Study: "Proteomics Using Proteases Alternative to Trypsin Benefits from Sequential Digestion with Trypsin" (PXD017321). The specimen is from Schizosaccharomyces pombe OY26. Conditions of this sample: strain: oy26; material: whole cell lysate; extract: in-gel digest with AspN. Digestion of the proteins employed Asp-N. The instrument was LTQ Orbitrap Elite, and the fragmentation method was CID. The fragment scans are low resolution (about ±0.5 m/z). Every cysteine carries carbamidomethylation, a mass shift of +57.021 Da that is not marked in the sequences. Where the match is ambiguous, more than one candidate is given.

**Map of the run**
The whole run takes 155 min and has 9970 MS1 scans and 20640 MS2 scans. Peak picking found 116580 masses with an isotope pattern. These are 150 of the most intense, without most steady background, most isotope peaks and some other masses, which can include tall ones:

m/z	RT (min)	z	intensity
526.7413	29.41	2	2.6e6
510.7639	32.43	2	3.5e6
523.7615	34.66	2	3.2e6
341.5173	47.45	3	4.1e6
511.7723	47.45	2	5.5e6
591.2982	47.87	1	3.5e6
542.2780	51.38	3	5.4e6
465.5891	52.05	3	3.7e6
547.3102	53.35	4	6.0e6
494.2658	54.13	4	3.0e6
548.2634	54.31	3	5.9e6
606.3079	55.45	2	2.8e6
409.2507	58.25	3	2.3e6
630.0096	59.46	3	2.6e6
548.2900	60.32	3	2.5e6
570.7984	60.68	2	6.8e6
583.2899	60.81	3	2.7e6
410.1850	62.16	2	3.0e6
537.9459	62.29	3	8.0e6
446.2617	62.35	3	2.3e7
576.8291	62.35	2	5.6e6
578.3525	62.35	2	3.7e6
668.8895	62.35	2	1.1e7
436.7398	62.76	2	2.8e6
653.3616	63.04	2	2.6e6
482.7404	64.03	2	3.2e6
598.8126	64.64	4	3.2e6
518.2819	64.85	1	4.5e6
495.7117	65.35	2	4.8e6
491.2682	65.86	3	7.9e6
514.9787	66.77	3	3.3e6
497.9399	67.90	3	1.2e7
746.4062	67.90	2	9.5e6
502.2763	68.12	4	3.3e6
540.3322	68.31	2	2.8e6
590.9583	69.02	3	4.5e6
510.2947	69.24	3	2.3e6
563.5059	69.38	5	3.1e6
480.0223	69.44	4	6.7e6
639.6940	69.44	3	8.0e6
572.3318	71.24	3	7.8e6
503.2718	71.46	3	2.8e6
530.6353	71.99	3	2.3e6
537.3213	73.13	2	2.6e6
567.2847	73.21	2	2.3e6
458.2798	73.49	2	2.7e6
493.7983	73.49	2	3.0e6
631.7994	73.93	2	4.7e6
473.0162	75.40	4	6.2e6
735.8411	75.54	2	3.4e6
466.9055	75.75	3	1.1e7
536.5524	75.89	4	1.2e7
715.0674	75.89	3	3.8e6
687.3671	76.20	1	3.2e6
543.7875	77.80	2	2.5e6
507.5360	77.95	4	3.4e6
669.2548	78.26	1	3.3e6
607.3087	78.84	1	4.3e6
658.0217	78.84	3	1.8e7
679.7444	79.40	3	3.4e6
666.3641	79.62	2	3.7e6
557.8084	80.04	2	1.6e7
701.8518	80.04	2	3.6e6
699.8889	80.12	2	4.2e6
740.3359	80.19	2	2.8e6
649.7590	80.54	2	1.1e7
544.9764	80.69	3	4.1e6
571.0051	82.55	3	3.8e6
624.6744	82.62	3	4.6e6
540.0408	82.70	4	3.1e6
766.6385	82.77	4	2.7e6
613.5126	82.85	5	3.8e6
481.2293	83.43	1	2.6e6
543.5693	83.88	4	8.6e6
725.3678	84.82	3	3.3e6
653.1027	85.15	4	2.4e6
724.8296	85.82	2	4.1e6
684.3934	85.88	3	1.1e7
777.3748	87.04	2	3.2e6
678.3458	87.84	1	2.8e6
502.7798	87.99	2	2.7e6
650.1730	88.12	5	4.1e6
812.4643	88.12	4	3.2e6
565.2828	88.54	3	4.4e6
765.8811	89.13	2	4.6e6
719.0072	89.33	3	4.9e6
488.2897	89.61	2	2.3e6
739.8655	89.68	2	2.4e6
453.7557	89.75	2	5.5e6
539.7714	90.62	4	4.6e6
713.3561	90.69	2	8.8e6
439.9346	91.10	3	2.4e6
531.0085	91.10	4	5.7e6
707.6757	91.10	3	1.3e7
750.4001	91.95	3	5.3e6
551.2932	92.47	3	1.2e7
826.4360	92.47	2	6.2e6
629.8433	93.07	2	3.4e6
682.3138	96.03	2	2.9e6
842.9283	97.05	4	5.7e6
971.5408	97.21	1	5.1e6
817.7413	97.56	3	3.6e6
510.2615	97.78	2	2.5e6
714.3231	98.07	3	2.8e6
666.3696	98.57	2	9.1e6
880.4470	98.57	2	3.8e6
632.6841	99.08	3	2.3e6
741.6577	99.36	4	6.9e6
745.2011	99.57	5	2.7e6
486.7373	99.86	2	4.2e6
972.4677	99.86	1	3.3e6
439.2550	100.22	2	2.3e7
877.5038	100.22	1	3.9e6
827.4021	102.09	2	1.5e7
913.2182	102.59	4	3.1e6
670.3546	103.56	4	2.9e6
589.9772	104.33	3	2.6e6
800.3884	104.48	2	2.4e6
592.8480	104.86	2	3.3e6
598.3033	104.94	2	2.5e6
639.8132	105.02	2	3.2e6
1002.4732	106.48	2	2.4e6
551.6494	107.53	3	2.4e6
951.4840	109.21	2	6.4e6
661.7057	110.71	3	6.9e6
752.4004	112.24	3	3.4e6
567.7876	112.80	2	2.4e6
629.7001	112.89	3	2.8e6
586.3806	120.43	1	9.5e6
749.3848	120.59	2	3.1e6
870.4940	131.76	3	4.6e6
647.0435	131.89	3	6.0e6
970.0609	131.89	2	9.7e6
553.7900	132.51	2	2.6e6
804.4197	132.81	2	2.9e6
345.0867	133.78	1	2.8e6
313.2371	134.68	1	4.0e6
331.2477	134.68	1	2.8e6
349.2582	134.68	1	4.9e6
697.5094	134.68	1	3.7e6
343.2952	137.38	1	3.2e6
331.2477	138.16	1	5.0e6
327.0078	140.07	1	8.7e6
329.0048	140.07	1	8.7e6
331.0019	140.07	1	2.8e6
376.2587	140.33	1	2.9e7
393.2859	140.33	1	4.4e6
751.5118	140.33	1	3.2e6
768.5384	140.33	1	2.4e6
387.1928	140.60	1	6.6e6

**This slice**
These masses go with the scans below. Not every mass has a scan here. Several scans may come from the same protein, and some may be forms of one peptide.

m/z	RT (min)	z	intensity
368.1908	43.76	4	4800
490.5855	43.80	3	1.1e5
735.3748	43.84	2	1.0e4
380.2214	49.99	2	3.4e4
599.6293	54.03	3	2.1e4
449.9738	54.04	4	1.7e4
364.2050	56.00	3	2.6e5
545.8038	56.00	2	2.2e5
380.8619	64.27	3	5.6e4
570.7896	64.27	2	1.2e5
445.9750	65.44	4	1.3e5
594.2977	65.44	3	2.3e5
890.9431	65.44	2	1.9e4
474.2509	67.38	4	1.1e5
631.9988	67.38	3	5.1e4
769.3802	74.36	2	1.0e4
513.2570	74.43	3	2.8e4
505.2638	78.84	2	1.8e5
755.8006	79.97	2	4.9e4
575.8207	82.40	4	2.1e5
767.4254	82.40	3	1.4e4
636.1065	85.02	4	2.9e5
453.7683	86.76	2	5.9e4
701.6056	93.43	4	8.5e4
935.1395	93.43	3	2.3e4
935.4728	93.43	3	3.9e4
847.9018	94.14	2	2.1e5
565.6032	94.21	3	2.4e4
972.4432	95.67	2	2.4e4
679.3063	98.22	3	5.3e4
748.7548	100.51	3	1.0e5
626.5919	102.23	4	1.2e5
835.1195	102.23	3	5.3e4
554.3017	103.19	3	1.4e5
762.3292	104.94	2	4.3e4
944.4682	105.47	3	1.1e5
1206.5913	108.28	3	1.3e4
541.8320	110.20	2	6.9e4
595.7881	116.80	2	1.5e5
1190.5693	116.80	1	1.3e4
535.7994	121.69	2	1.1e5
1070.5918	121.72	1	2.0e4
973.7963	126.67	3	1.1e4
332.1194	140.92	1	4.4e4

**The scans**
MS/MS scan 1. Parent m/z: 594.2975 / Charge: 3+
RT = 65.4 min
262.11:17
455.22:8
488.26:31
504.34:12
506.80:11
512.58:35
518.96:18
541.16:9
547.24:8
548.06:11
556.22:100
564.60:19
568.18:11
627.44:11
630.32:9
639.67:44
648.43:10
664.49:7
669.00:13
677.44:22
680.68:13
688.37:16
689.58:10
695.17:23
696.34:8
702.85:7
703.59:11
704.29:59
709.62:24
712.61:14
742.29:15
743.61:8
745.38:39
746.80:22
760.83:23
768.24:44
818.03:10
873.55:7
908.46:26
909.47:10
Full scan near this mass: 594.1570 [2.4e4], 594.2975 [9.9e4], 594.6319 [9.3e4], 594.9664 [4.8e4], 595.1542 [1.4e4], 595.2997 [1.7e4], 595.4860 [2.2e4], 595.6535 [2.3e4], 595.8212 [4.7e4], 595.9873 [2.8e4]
Suggested sequence: DMKELAGKYGSLPEDK
Conf.: 0.99
Peak labels: y2 at 262.11, y4 at 488.26, b4 at 504.34, y14+++ at 512.58, y9++ or b9++ at 518.96, y15+++ at 556.22, y12-H2O++ at 630.32, y12++ at 639.67, y6 or b6 at 688.37, y13++ at 704.29, y7 or b7 at 745.38, b14++ at 760.83, y14++ at 768.24, b15++ at 818.03, b8 at 873.55, y8 at 908.46, y8 13C at 909.47

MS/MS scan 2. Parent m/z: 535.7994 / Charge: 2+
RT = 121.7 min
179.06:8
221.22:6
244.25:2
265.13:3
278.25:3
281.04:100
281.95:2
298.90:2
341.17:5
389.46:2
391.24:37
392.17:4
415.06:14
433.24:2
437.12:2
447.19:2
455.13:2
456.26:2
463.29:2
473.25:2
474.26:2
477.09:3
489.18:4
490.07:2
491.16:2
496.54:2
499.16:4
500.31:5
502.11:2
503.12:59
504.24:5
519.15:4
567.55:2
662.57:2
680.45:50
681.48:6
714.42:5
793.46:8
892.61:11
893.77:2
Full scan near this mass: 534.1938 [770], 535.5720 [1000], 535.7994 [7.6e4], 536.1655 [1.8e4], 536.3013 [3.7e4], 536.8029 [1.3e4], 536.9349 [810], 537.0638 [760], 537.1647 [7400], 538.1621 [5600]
Suggested sequence: DQLPLILVC
Conf.: 0.99
Peak labels: y1 at 179.06, b2 at 244.25, y2 at 278.25, y3 at 391.24, y3 13C at 392.17, b6 at 680.45, b6 13C at 681.48, y6 at 714.42, b7 at 793.46, b8 at 892.61, b8 13C at 893.77

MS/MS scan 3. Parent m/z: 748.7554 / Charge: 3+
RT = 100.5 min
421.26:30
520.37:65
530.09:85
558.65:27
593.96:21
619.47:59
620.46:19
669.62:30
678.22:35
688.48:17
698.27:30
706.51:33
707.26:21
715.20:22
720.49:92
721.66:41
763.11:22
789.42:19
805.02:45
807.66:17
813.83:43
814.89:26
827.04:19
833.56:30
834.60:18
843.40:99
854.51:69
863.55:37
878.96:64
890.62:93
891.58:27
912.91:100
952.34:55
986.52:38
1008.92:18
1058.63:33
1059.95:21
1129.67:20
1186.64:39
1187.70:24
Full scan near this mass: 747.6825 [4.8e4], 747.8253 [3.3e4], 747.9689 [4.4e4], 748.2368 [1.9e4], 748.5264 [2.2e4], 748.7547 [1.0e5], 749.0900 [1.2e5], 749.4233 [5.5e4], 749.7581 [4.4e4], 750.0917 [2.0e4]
Suggested sequence: DIIFAGAQKNAGPAGITVVFVR
Conf.: 0.99
Peak labels: y3 at 421.26, y4 at 520.37, b10++ or y10++ at 530.09, y11++ at 558.65, b12++ or y12++ at 593.96, y5 at 619.47, y5 13C at 620.46, b14++ at 678.22, b7 at 688.48, b15++ at 706.51, y14++ at 715.20, y6 at 720.49, y6 13C at 721.66, b16++ at 763.11, y7 at 833.56, y7 13C at 834.60, y17++ at 843.40, y18++ at 878.96, y8 at 890.62, y8 13C at 891.58, b19++ at 912.91, y19++ at 952.34, b20++ at 986.52, y20++ at 1008.92, y10 or b10 at 1058.63, b11 at 1129.67, b12 or y12 at 1186.64

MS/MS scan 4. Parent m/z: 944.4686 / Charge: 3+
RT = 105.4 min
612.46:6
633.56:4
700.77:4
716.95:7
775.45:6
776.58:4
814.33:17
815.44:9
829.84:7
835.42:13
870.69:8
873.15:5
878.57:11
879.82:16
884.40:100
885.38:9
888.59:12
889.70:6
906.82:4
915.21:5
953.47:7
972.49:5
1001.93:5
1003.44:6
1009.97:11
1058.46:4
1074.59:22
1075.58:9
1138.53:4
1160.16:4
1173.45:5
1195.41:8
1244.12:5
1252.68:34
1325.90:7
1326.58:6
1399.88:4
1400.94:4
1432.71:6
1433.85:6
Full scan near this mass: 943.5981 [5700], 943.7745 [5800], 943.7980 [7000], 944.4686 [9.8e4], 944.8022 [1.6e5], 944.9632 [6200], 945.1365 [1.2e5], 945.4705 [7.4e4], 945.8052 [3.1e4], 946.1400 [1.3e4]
Suggested sequence: DALAKIYIDSNNNPEVFLKENNFY
Conf.: 0.99
Peak labels: b6 at 612.46, b13++ at 716.95, b7 at 775.45, y6 at 814.33, y6 13C at 815.44, b15++ at 829.84, b22+++ at 835.42, b16-H2O++ or b8-H2O at 870.69, b16++ at 879.82, b23+++ at 884.40, b8 at 888.59, b8 13C at 889.70, y15++ at 915.21, y16++ at 972.49, b9 at 1003.44, b18++ at 1009.97, y8 at 1074.59, y8 13C at 1075.58, y9 at 1173.45, b21++ at 1195.41, b23++ at 1325.90, y11 at 1399.88, b13 at 1432.71, b13 13C at 1433.85

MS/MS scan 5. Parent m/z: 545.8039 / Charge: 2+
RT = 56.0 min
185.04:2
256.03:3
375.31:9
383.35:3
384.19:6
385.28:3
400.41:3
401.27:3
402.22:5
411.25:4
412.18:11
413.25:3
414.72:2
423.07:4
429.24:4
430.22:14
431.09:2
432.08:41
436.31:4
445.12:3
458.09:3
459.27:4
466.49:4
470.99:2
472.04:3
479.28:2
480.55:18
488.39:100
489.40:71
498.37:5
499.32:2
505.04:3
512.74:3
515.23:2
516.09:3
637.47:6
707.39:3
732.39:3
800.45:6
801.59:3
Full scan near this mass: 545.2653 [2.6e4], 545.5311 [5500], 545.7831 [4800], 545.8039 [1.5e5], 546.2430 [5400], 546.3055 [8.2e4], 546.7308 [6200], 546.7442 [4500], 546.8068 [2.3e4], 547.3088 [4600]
Suggested sequence: DSAYRRPLL
Conf.: 0.95
Peak labels: b2-H2O at 185.04, b3-H2O at 256.03, b6++ at 375.31, b8++ at 480.55, y8++ at 488.39, y4 at 498.37, y4 13C at 499.32, y5-NH3 at 637.47, b6-NH3 at 732.39, y6-NH3 at 800.45, y6-NH3 13C at 801.59

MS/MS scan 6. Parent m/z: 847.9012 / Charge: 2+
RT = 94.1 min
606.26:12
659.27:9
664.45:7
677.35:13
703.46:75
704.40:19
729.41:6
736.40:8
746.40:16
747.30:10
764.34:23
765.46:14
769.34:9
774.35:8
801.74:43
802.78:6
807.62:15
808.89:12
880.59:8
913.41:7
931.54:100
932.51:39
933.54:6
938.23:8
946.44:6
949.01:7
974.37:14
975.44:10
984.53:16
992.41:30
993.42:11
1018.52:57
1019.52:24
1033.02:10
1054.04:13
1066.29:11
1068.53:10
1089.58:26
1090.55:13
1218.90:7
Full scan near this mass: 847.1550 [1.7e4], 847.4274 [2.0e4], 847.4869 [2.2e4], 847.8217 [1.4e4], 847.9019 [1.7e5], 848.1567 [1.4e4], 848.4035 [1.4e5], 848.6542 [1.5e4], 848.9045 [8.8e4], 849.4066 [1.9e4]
Suggested sequence: DSFQQASPMPRLGNF
Conf.: 0.99
Peak labels: b5 or y5 at 606.26, b6-H2O at 659.27, y12-H2O++ at 664.45, b6 at 677.35, y6 at 703.46, y6 13C at 704.40, a7 at 736.40, b7-H2O at 746.40, b7 at 764.34, b7 13C at 765.46, y8-H2O at 913.41, y8 at 931.54, y8 13C at 932.51, b9-H2O at 974.37, b9 at 992.41, b9 13C at 993.42, y9 at 1018.52, y9 13C at 1019.52, y10 at 1089.58, y10 13C at 1090.55

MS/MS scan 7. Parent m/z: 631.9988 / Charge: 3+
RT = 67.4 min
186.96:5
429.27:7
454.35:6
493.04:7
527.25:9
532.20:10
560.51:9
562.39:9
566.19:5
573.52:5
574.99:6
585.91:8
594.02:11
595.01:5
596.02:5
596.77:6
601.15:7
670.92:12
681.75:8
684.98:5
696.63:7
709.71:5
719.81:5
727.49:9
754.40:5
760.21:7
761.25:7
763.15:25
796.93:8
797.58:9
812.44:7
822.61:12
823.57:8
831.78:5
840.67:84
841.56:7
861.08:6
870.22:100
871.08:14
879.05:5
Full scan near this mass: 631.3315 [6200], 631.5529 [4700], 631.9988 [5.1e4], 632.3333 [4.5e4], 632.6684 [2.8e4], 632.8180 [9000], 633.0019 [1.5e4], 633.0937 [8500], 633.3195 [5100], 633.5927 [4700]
Suggested sequence: DVSSNFISRKIDFTKH
Conf.: 0.90
Peak labels: a2 at 186.96, y4 at 532.20, y14+++ at 560.51, y9++ at 566.19, b12++ at 681.75, y6 at 760.21, b7 at 763.15, y13++ or b14-H2O++ at 796.93, y14++ at 840.67, b15++ at 870.22

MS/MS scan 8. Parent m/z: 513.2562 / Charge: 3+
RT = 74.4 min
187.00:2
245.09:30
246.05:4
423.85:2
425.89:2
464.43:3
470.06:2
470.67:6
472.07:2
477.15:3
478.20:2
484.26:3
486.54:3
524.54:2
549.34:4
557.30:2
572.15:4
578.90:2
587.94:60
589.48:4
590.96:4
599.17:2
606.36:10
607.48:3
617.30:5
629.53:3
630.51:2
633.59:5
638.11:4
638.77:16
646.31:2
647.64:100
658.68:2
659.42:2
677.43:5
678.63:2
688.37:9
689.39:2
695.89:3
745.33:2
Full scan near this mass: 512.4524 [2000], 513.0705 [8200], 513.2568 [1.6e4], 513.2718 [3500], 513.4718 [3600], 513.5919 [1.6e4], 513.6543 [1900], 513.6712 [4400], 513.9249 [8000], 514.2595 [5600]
Suggested sequence: DMKELAGKYGSLPE
Conf.: 0.99
Peak labels: y2 at 245.09, y5-H2O at 484.26, b11++ at 590.96, b5 at 617.30, b12-NH3++ or b12-H2O++ at 638.77, b12++ at 647.64, b6 at 688.37, b6 13C at 689.39, b13++ at 695.89, b7 at 745.33

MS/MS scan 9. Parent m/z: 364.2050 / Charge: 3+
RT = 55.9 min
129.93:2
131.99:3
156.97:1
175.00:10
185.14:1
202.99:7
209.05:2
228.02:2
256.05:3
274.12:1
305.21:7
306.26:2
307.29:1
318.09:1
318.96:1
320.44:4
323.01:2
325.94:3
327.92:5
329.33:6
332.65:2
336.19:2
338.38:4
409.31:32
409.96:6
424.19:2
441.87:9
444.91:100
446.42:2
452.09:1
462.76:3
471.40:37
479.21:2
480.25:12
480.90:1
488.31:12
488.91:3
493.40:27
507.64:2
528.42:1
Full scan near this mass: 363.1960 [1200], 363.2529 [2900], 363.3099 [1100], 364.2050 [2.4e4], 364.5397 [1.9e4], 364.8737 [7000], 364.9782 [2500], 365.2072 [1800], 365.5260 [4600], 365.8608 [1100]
Suggested sequence: DSAYRRPLL
Conf.: 0.98
Peak labels: y1 at 131.99, a2 at 175.00, b2 at 202.99, b3-H2O at 256.05, y5++ at 327.92, y6++ at 409.31, y7++ at 444.91, b8-H2O++ at 471.40, b8++ at 480.25, y8++ at 488.31

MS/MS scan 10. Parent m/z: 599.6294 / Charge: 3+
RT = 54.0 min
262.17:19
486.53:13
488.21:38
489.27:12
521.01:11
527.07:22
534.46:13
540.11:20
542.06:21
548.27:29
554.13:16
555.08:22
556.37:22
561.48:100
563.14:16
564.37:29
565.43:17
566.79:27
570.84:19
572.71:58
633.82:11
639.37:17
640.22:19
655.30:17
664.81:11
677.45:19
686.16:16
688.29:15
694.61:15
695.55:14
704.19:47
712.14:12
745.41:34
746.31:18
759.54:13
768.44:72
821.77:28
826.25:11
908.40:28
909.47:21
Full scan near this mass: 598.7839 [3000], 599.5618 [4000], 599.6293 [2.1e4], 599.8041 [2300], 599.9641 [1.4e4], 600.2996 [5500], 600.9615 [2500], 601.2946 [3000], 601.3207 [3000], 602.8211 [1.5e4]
Relative to scan 1, this peptide measures about 16.00 Da heavier. The peaks in common include scan 1's y2, y4, y8 and y12++. Shifted by that mass, divided by the ion's charge: that scan's y15+++ to 561.48.
Suggested sequence: DM(+15.99)KELAGKYGSLPEDK
Conf.: 0.99
Peak labels: y2 at 262.17, y4 at 488.21, y4 13C at 489.27, b9++ at 527.07, y15+++ at 561.48, y12++ at 639.37, b12++ at 655.30, y6 at 688.29, y7 at 745.41, y7 13C at 746.31, y8 at 908.40

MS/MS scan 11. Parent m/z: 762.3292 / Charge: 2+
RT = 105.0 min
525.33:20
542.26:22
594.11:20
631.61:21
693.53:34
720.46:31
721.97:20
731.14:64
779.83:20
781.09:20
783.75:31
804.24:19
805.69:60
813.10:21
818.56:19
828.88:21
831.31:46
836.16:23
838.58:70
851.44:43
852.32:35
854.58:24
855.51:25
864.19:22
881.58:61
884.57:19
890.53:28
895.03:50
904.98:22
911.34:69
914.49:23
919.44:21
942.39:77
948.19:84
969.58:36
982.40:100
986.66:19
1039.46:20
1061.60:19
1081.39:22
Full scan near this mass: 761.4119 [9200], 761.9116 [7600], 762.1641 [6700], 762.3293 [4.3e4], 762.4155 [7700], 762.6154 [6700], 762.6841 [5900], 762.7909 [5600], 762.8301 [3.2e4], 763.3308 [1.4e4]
Suggested sequence: DNAAAVMMEQPEAF
Conf.: 0.90
Peak labels: b6-NH3 at 525.33, b6 at 542.26, y6 at 720.46, b8 at 804.24, y7 at 851.44, y8 at 982.40, b10 at 1061.60, y9 at 1081.39

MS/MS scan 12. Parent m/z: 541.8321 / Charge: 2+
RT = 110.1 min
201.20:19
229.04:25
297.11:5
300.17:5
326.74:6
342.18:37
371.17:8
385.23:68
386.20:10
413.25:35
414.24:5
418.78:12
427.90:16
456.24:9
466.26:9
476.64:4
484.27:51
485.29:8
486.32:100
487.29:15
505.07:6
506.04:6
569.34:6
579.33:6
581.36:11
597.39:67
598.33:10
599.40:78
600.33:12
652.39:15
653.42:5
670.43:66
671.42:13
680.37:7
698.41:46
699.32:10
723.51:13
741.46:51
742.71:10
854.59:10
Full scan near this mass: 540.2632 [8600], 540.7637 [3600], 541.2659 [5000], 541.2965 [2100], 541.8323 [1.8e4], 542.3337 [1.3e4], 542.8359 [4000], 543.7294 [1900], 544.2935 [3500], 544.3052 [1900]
Suggested sequence: DLLAALTPRI
Conf.: 0.99
Peak labels: a2 at 201.20, b2 at 229.04, y5++ at 300.17, y6-H2O++ at 326.74, b3 at 342.18, y7++ at 371.17, y3 at 385.23, y3 13C at 386.20, b4 at 413.25, b4 13C at 414.24, y8-H2O++ at 418.78, y8++ at 427.90, b5-H2O at 466.26, b5 at 484.27, b5 13C at 485.29, y4 at 486.32, y4 13C at 487.29, a6 at 569.34, b6-H2O at 579.33, y5-H2O at 581.36, b6 at 597.39, b6 13C at 598.33, y5 at 599.40, y5 13C at 600.33, y6-H2O at 652.39, y6 at 670.43, y6 13C at 671.42, b7-H2O at 680.37, b7 at 698.41, b7 13C at 699.32, y7-H2O at 723.51, y7 at 741.46, y8 at 854.59

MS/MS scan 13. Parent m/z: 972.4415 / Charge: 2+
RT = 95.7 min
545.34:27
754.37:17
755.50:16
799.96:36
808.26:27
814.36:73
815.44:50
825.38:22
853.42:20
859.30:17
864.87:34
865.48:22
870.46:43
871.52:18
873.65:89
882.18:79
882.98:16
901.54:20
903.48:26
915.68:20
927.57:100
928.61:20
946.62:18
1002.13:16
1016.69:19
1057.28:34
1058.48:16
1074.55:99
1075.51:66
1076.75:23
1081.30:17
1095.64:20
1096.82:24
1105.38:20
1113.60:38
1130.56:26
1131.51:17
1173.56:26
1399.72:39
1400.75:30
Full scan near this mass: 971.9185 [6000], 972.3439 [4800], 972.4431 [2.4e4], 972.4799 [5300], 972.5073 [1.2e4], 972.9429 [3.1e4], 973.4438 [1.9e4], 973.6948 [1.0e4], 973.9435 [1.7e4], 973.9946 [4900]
Against scan 4, the neutral mass is about 887.52 Da lighter. Shared peaks include scan 4's y6, y8, y9 and y11. Shifted by that mass, divided by the ion's charge: scan 4's b13 to 545.34 (b5 here), b23++ to 882.18 (b15++ here).
Suggested sequence: DSNNNPEVFLKENNFY
Conf.: 0.99
Peak labels: b5 at 545.34, b7-NH3 at 754.37, y6 at 814.36, y6 13C at 815.44, b8-NH3 at 853.42, b8 at 870.46, b8 13C at 871.52, b15++ at 882.18, y7 at 927.57, y7 13C at 928.61, y8 at 1074.55, y8 13C at 1075.51, b10 at 1130.56, b10 13C at 1131.51, y9 at 1173.56, y11 at 1399.72, y11 13C at 1400.75

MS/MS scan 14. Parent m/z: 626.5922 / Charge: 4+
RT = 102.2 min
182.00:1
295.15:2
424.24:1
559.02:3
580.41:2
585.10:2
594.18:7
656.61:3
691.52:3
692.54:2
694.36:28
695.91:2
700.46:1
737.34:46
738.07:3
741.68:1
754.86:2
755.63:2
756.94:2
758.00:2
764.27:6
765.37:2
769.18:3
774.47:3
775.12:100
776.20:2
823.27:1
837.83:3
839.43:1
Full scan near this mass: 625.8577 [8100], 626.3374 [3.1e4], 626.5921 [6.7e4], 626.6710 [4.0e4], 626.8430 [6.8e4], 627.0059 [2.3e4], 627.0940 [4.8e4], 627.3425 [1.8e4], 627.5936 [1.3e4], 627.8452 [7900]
Suggested sequence: DRAVIASLCERAGLVQRALELY
Conf.: 0.90
Peak labels: b13-H2O++ at 691.52, b19+++ at 694.36, b20+++ at 737.34, b14++ at 756.94, y6 at 764.27, y6 13C at 765.37, b21+++ at 775.12

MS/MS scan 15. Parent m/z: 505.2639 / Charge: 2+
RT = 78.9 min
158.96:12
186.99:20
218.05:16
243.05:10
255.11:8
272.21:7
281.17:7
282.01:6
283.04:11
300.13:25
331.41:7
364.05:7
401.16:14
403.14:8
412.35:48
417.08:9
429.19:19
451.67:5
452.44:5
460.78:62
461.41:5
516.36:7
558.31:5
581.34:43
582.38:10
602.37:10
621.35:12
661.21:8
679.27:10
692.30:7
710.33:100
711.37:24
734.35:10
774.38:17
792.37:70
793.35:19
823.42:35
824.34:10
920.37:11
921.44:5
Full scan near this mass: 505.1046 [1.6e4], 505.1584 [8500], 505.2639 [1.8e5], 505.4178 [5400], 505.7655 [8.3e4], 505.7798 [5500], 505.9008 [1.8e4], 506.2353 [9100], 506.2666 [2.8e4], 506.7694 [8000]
Suggested sequence: DAIESYLKA
Conf.: 0.99
Peak labels: a2 at 158.96, b2 at 186.99, y2 at 218.05, a3 at 272.21, b3 at 300.13, a4 at 401.16, y7-H2O++ at 403.14, y7++ at 412.35, b4 at 429.19, b8++ at 460.78, b5 at 516.36, y5 at 581.34, y5 13C at 582.38, b6-H2O at 661.21, b6 at 679.27, y6-H2O at 692.30, y6 at 710.33, y6 13C at 711.37, b7-H2O at 774.38, b7 at 792.37, b7 13C at 793.35, y7 at 823.42, y7 13C at 824.34, b8 at 920.37, b8 13C at 921.44

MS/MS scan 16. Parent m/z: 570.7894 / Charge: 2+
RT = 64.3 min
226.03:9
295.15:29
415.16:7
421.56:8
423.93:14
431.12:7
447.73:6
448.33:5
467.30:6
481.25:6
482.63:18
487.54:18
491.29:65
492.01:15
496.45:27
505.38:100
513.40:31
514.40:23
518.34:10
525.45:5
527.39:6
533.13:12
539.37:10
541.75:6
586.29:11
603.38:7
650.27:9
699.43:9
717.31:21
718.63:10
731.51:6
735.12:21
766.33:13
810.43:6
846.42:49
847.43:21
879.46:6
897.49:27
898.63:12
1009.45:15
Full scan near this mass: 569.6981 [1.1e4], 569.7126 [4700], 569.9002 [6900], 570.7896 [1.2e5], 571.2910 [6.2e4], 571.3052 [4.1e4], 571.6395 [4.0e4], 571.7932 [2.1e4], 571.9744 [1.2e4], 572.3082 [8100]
Suggested sequence: DKSRVMEYI
Conf.: 0.99
Peak labels: b2-H2O at 226.03, y2 at 295.15, b7++ at 423.93, b8++ at 505.38, y8++ at 513.40, b5 at 586.29, b6-H2O at 699.43, b6 at 717.31, y6 at 810.43, b7 at 846.42, b7 13C at 847.43, y7-H2O at 879.46, y7 at 897.49, y7 13C at 898.63, b8 at 1009.45

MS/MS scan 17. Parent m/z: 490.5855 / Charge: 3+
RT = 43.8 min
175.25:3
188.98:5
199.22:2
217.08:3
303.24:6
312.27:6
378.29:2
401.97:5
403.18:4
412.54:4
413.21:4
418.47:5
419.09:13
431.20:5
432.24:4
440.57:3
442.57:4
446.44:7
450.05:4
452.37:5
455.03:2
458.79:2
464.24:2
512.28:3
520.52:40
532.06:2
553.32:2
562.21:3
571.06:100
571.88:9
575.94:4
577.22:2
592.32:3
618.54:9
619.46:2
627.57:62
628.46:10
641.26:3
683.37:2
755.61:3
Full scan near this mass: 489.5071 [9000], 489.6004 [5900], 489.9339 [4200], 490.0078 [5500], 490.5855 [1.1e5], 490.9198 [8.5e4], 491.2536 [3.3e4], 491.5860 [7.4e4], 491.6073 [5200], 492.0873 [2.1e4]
Suggested sequence: DTLTVGKYCEKR
Conf.: 0.99
Peak labels: y1 at 175.25, b2 at 217.08, y2 at 303.24, b4-H2O at 413.21, b4 at 431.20, b5-H2O at 512.28, y8++ at 520.52, y9++ at 571.06, y4 at 592.32, y10-H2O++ at 618.54, y10++ at 627.57

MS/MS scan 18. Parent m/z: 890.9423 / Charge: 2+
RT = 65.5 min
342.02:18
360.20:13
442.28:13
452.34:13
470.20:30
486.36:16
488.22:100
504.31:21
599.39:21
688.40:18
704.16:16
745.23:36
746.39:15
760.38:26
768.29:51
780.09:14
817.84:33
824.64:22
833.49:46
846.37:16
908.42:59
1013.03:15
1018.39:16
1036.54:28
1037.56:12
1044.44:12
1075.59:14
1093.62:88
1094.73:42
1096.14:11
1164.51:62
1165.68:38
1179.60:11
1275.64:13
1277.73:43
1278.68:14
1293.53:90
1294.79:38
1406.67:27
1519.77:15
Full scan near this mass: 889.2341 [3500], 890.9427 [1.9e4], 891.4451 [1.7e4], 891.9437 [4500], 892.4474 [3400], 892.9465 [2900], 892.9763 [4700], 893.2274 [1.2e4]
Same neutral mass as scan 1, in a different charge state and at about the same time. The peaks in common include scan 1's b4, b14++, b15++, y4, y8, y13++ and y14++.
Suggested sequence: DMKELAGKYGSLPEDK
Conf.: 0.99
Peak labels: y4-H2O at 470.20, b4-H2O at 486.36, y4 at 488.22, b4 at 504.31, b5-H2O at 599.39, y6 or b6 at 688.40, y13++ at 704.16, y7 or b7 at 745.23, b14++ at 760.38, y14++ at 768.29, b15++ at 817.84, y15-H2O++ at 824.64, y15++ at 833.49, y8 at 908.42, b9-H2O or y9-H2O at 1018.39, y9 or b9 at 1036.54, b10-H2O or y10-H2O at 1075.59, y10 at 1093.62, y10 13C at 1094.73, y11 at 1164.51, y11 13C at 1165.68, b12-H2O at 1275.64, y12 at 1277.73, y12 13C at 1278.68, b12 at 1293.53, y13 at 1406.67, b14 at 1519.77

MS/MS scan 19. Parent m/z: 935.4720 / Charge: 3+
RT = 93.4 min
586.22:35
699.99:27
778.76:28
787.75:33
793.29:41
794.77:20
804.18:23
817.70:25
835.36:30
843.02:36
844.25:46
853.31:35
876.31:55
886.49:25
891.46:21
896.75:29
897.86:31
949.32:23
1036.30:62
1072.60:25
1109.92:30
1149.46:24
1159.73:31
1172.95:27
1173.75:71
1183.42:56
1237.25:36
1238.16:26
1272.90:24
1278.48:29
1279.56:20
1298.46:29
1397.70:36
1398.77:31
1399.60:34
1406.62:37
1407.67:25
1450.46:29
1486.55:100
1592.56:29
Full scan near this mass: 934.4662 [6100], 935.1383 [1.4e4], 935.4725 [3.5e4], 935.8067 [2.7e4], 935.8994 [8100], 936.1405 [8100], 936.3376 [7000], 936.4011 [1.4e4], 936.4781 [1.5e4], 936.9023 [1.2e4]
Suggested sequence: DRAQDYAETVEQPEVWSRLAKAQL via the M+1 peak
Conf.: 0.90
Peak labels: b5 at 586.22, y20+++ at 778.76, y8 at 886.49, b23+++ or y23-NH3+++ at 891.46, y23+++ at 896.75, b8 at 949.32, y9 at 1072.60, y19++ at 1109.92, b10 at 1149.46, b20++ at 1172.95, b21++ at 1237.25, b22++ at 1272.90, b11 at 1278.48, b11 13C at 1279.56, y12 at 1397.70, y12 13C at 1398.77, b12 at 1406.62, b12 13C at 1407.67

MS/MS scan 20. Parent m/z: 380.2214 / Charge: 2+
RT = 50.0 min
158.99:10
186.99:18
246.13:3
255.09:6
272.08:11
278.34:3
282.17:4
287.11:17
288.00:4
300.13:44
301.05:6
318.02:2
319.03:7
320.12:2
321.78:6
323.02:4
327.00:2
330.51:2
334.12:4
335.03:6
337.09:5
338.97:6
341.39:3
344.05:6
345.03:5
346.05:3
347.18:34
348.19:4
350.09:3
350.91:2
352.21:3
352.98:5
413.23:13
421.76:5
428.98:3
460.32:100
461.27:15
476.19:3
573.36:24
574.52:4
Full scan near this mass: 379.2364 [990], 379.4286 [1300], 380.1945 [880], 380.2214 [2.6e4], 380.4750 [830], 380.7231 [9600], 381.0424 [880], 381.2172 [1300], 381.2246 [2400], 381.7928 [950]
Suggested sequence: DAIITAR
Conf.: 0.98
Peak labels: a2 at 158.99, b2 at 186.99, y2 at 246.13, a3 at 272.08, b3-H2O at 282.17, y5++ at 287.11, b3 at 300.13, y3 at 347.18, b4 at 413.23, y4 at 460.32, y4 13C at 461.27, y5 at 573.36, y5 13C at 574.52

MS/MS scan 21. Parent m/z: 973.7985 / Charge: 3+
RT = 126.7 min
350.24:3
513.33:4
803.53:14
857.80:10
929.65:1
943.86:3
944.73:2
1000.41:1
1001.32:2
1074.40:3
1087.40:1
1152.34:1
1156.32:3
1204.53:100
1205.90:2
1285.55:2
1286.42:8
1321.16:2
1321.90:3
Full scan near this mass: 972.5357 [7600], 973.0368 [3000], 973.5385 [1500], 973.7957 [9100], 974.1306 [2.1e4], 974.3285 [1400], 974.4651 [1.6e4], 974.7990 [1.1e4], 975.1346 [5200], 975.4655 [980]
Suggested sequence: DYAYPYFINFQCEMFSKVLNLEK
Conf.: 0.90
Peak labels: b3 at 350.24, b4 at 513.33, y19+++ at 803.53, y20+++ at 857.80, y15++ at 943.86, y17++ at 1074.40, y19++ at 1204.53, y21++ at 1321.16

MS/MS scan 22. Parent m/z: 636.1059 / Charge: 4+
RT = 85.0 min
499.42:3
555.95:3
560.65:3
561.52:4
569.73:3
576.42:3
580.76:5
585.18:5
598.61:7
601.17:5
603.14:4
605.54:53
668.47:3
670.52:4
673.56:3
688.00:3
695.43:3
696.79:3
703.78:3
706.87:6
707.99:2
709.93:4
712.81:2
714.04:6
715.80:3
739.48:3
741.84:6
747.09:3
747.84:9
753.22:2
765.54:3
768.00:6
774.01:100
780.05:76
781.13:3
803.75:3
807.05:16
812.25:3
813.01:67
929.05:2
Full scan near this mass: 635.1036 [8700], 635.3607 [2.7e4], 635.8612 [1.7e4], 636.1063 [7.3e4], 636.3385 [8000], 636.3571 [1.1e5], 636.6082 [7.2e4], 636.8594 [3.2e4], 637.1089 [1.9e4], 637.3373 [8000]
Suggested sequence: DSVLARPTPAELHKLNIPVSPTVS
Conf.: 0.70
Peak labels: b7 at 739.48, y21+++ at 747.84, b22+++ at 780.05, b23+++ at 813.01

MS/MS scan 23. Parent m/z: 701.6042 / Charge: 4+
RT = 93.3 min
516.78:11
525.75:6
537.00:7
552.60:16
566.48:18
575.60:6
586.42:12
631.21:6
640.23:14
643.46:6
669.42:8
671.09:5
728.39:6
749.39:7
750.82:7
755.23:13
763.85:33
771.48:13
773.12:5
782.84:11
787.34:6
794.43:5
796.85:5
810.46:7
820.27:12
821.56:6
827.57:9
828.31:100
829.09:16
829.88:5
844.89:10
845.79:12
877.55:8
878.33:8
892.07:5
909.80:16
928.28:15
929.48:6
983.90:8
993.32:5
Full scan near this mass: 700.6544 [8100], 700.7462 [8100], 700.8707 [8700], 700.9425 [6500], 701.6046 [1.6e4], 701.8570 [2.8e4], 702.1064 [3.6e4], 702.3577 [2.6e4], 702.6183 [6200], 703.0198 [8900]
Suggested sequence: DRAQDYAETVEQPEVWSRLAKAQL
Conf.: 0.99
Peak labels: y14+++ at 552.60, b5 or y10++ at 586.42, y6 at 643.46, b6 at 749.39, y13++ at 763.85, b7 at 820.27, y14++ at 828.31, y22+++ at 844.89, y15++ at 877.55, y16++ at 928.28

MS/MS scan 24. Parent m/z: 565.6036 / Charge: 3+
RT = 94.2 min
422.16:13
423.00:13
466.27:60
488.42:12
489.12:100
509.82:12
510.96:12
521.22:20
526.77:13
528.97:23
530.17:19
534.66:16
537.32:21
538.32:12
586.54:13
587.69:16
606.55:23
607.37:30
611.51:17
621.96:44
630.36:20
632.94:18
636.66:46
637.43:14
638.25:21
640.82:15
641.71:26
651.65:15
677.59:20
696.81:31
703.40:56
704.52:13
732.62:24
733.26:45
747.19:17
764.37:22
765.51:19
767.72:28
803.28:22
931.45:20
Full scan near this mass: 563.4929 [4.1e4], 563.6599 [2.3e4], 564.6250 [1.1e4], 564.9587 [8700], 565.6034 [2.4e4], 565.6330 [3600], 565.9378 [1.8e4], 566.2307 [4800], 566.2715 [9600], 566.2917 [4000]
The same neutral mass as scan 6, in a different charge state and at about the same time. Recurring here: that scan's b6, b7, y6 and y8.
Suggested sequence: DSFQQASPMPRLGNF
Conf.: 0.90
Peak labels: y8++ at 466.27, y9++ at 509.82, y5 or b5 at 606.55, b6 at 677.59, y6 at 703.40, y6 13C at 704.52, y13++ at 747.19, b7 at 764.37, y8 at 931.45

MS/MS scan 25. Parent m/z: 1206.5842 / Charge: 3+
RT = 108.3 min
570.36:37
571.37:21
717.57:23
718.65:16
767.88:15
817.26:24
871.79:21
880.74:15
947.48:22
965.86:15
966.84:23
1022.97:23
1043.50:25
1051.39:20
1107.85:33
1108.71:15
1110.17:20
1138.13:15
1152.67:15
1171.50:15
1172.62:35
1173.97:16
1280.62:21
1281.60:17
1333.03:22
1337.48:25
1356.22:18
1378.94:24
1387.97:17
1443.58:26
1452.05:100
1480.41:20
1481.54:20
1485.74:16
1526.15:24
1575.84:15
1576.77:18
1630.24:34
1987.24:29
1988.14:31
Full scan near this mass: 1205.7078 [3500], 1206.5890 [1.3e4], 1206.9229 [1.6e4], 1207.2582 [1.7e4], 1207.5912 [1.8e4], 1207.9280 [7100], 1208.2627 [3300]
Suggested sequence: DRQAVKSEEESASTIGAGILGNTLMLTQGPMANNN
Conf.: 0.90
Peak labels: b5 at 570.36, y7 at 717.57, b17++ at 880.74, b19++ at 965.86, b9 at 1043.50, b22++ at 1107.85, b10 at 1172.62, b25++ at 1280.62, y15 at 1575.84, y15 13C at 1576.77, y20 at 1987.24, y20 13C at 1988.14

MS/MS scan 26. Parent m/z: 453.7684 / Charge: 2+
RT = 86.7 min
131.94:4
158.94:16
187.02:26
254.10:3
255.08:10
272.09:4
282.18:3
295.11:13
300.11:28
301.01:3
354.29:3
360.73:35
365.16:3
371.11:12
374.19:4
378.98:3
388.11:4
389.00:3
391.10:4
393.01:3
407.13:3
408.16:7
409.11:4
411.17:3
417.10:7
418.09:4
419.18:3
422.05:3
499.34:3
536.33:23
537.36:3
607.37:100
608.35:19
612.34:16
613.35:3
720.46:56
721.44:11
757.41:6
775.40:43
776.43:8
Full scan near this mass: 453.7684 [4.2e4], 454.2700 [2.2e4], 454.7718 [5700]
Suggested sequence: DALAKIYI
Conf.: 0.99
Peak labels: y1 at 131.94, a2 at 158.94, b2 at 187.02, a3 at 272.09, b3-H2O at 282.18, y2 at 295.11, b3 at 300.11, y6++ at 360.73, b4 at 371.11, y3 at 408.16, b5 at 499.34, y4 at 536.33, y4 13C at 537.36, y5 at 607.37, y5 13C at 608.35, b6 at 612.34, b6 13C at 613.35, y6 at 720.46, y6 13C at 721.44, b7-H2O at 757.41, b7 at 775.40, b7 13C at 776.43

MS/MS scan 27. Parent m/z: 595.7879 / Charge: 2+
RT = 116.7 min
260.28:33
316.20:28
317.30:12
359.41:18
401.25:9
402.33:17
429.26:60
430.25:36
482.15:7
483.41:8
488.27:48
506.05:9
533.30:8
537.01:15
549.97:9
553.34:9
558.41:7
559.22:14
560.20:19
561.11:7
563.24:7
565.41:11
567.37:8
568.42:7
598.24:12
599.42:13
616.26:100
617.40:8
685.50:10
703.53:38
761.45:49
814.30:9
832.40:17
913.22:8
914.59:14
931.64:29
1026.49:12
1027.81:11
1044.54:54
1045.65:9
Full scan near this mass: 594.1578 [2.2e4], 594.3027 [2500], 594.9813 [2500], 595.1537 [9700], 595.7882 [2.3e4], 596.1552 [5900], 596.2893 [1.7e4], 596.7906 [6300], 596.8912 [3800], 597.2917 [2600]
Suggested sequence: DSNLWSEVLQ
Conf.: 0.99
Peak labels: y2 at 260.28, y3 at 359.41, a4 at 402.33, y4 at 488.27, y5-NH3 at 558.41, b5-H2O at 598.24, b5-NH3 at 599.42, b5 at 616.26, b5 13C at 617.40, b6-H2O at 685.50, b6 at 703.53, y6 at 761.45, b7-H2O at 814.30, b7 at 832.40, b8-NH3 at 914.59, b8 at 931.64, b9-H2O at 1026.49, b9 at 1044.54, b9 13C at 1045.65

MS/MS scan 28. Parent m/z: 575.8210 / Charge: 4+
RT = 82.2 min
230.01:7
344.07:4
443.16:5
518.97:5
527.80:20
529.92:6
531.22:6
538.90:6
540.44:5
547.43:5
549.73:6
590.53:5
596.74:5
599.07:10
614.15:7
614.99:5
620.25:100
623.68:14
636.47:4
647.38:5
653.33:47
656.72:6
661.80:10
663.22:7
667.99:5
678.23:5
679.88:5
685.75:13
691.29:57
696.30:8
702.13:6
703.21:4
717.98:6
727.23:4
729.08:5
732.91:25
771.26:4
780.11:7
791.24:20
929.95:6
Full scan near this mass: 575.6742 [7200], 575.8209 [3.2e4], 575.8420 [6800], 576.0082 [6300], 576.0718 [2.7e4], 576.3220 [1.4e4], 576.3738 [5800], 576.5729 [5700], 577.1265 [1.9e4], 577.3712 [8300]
Suggested sequence: DNNVYNPEKVKNLLKEAKLA
Conf.: 0.90
Peak labels: b2 at 230.01, b3 at 344.07, b4 at 443.16, y14+++ at 527.80, y5 at 531.22, y16+++ at 620.25, y17+++ at 653.33, y12++ at 678.23, y18+++ at 691.29, y14++ at 791.24

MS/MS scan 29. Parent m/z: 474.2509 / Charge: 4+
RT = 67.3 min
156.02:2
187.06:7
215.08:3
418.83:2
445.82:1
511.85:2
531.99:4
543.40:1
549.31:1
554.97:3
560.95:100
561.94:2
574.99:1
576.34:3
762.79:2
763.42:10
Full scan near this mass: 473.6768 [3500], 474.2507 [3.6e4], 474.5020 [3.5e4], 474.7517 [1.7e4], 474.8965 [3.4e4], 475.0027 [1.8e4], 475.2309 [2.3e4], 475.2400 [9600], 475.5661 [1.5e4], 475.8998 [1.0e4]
Suggested sequence: DVSSNFISRKIDFTKH
Conf.: 0.90
Peak labels: a2 at 187.06, b2 at 215.08, y14+++ at 560.95, b7 at 763.42

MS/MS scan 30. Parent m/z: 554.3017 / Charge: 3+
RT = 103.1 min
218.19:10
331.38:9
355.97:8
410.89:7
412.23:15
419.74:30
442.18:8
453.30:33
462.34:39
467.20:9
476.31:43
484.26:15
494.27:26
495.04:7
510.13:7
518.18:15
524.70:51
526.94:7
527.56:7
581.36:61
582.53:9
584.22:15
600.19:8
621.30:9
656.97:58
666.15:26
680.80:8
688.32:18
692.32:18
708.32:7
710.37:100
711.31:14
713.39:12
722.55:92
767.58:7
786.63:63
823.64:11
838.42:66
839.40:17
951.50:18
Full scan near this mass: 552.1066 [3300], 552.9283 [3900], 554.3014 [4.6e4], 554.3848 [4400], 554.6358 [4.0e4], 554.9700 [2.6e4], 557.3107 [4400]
Against scan 15, the neutral mass is about 651.37 Da heavier. The peaks in common include scan 15's y2, y5, y6 and y7++. Moved by the same mass, divided by the ion's charge: that scan's b2 to 838.42 (b8 here), b3 to 951.50 (b9 here), b8++ to 786.63 (b14++ here).
Suggested sequence: DGIRIPDAIESYLKA
Conf.: 0.99
Peak labels: y2 at 218.19, y6++ at 355.97, b8-H2O++ at 410.89, y7++ at 412.23, b8++ at 419.74, b4 at 442.18, b9-H2O++ at 467.20, b9++ or y4-H2O at 476.31, y4 at 494.27, b14+++ at 524.70, y5 at 581.36, y5 13C at 582.53, b11++ at 584.22, b12-H2O++ at 656.97, b12++ at 666.15, y12++ at 688.32, y6-H2O at 692.32, y6 at 710.37, y6 13C at 711.31, b13-H2O++ at 713.39, b13++ at 722.55, b7 at 767.58, b14++ at 786.63, b8 at 838.42, b8 13C at 839.40, b9 at 951.50

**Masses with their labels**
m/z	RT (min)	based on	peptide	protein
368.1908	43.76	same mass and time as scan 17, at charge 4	DTLTVGKYCEKR	chc1
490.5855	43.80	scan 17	DTLTVGKYCEKR	chc1
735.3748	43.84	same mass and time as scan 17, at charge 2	DTLTVGKYCEKR	chc1
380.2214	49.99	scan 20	DAIITAR	chc1 (or a close relative)
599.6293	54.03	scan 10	DM(+15.99)KELAGKYGSLPEDK	SPAC1F12.07
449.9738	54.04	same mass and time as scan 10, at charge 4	DM(+15.99)KELAGKYGSLPEDK	SPAC1F12.07
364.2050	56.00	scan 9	DSAYRRPLL	chc1
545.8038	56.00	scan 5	DSAYRRPLL	chc1
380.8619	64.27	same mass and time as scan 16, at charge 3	DKSRVMEYI	chc1
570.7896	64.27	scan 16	DKSRVMEYI	chc1
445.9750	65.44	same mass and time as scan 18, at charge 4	DMKELAGKYGSLPEDK	SPAC1F12.07
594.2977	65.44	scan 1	DMKELAGKYGSLPEDK	SPAC1F12.07
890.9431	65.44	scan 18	DMKELAGKYGSLPEDK	SPAC1F12.07
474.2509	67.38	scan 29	DVSSNFISRKIDFTKH	SPAC1F12.07
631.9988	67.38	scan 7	DVSSNFISRKIDFTKH	SPAC1F12.07
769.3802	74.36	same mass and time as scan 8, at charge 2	DMKELAGKYGSLPE	SPAC1F12.07
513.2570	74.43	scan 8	DMKELAGKYGSLPE	SPAC1F12.07
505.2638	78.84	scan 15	DAIESYLKA	chc1
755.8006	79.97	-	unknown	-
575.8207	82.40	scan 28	DNNVYNPEKVKNLLKEAKLA	chc1
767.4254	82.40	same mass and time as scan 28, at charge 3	DNNVYNPEKVKNLLKEAKLA	chc1
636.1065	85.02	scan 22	DSVLARPTPAELHKLNIPVSPTVS (uncertain)	SPAC1F12.07, if the peptide is right
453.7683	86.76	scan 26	DALAKIYI	chc1
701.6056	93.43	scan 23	DRAQDYAETVEQPEVWSRLAKAQL	chc1
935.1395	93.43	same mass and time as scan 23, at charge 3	DRAQDYAETVEQPEVWSRLAKAQL	chc1
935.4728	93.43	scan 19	DRAQDYAETVEQPEVWSRLAKAQL via the M+1 peak	chc1
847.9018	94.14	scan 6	DSFQQASPMPRLGNF	chc1
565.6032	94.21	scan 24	DSFQQASPMPRLGNF	chc1
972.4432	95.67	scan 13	DSNNNPEVFLKENNFY	chc1
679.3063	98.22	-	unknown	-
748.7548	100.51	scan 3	DIIFAGAQKNAGPAGITVVFVR	SPAC1F12.07
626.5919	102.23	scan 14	DRAVIASLCERAGLVQRALELY	chc1
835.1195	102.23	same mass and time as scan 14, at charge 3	DRAVIASLCERAGLVQRALELY	chc1
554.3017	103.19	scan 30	DGIRIPDAIESYLKA	chc1
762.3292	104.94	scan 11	DNAAAVMMEQPEAF	chc1
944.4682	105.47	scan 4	DALAKIYIDSNNNPEVFLKENNFY	chc1
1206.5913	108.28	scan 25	DRQAVKSEEESASTIGAGILGNTLMLTQGPMANNN	chc1
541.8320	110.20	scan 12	DLLAALTPRI	chc1
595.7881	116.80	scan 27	DSNLWSEVLQ	chc1
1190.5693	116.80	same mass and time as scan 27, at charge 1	DSNLWSEVLQ	chc1
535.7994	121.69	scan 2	DQLPLILVC	chc1
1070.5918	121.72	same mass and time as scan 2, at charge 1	DQLPLILVC	chc1
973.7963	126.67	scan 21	DYAYPYFINFQCEMFSKVLNLEK	chc1
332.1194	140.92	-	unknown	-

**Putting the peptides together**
- Scans 1, 3, 7, 8, 10, 18 and 29: 4 peptides of Putative phosphoserine aminotransferase (SPAC1F12.07, Q10349). These scans cover residues 134-149 and 191-228 of its 389 residues. Scan 22 may belong here too.
- Scans 2, 4, 5, 6, 9, 11, 12, 13, 14, 15, 16, 17, 19, 20, 21, 23, 24, 25, 26, 27, 28 and 30: 19 peptides of Probable clathrin heavy chain (chc1, Q10161). These scans cover residues 606-627, 747-775, 874-909, 949-967, 1032-1040, 1089-1127, 1368-1381, 1416-1425, 1531-1537, 1588-1610, 1614-1648 and 1652-1666 of its 1666 residues. 1 of the peptides could also come from a close relative.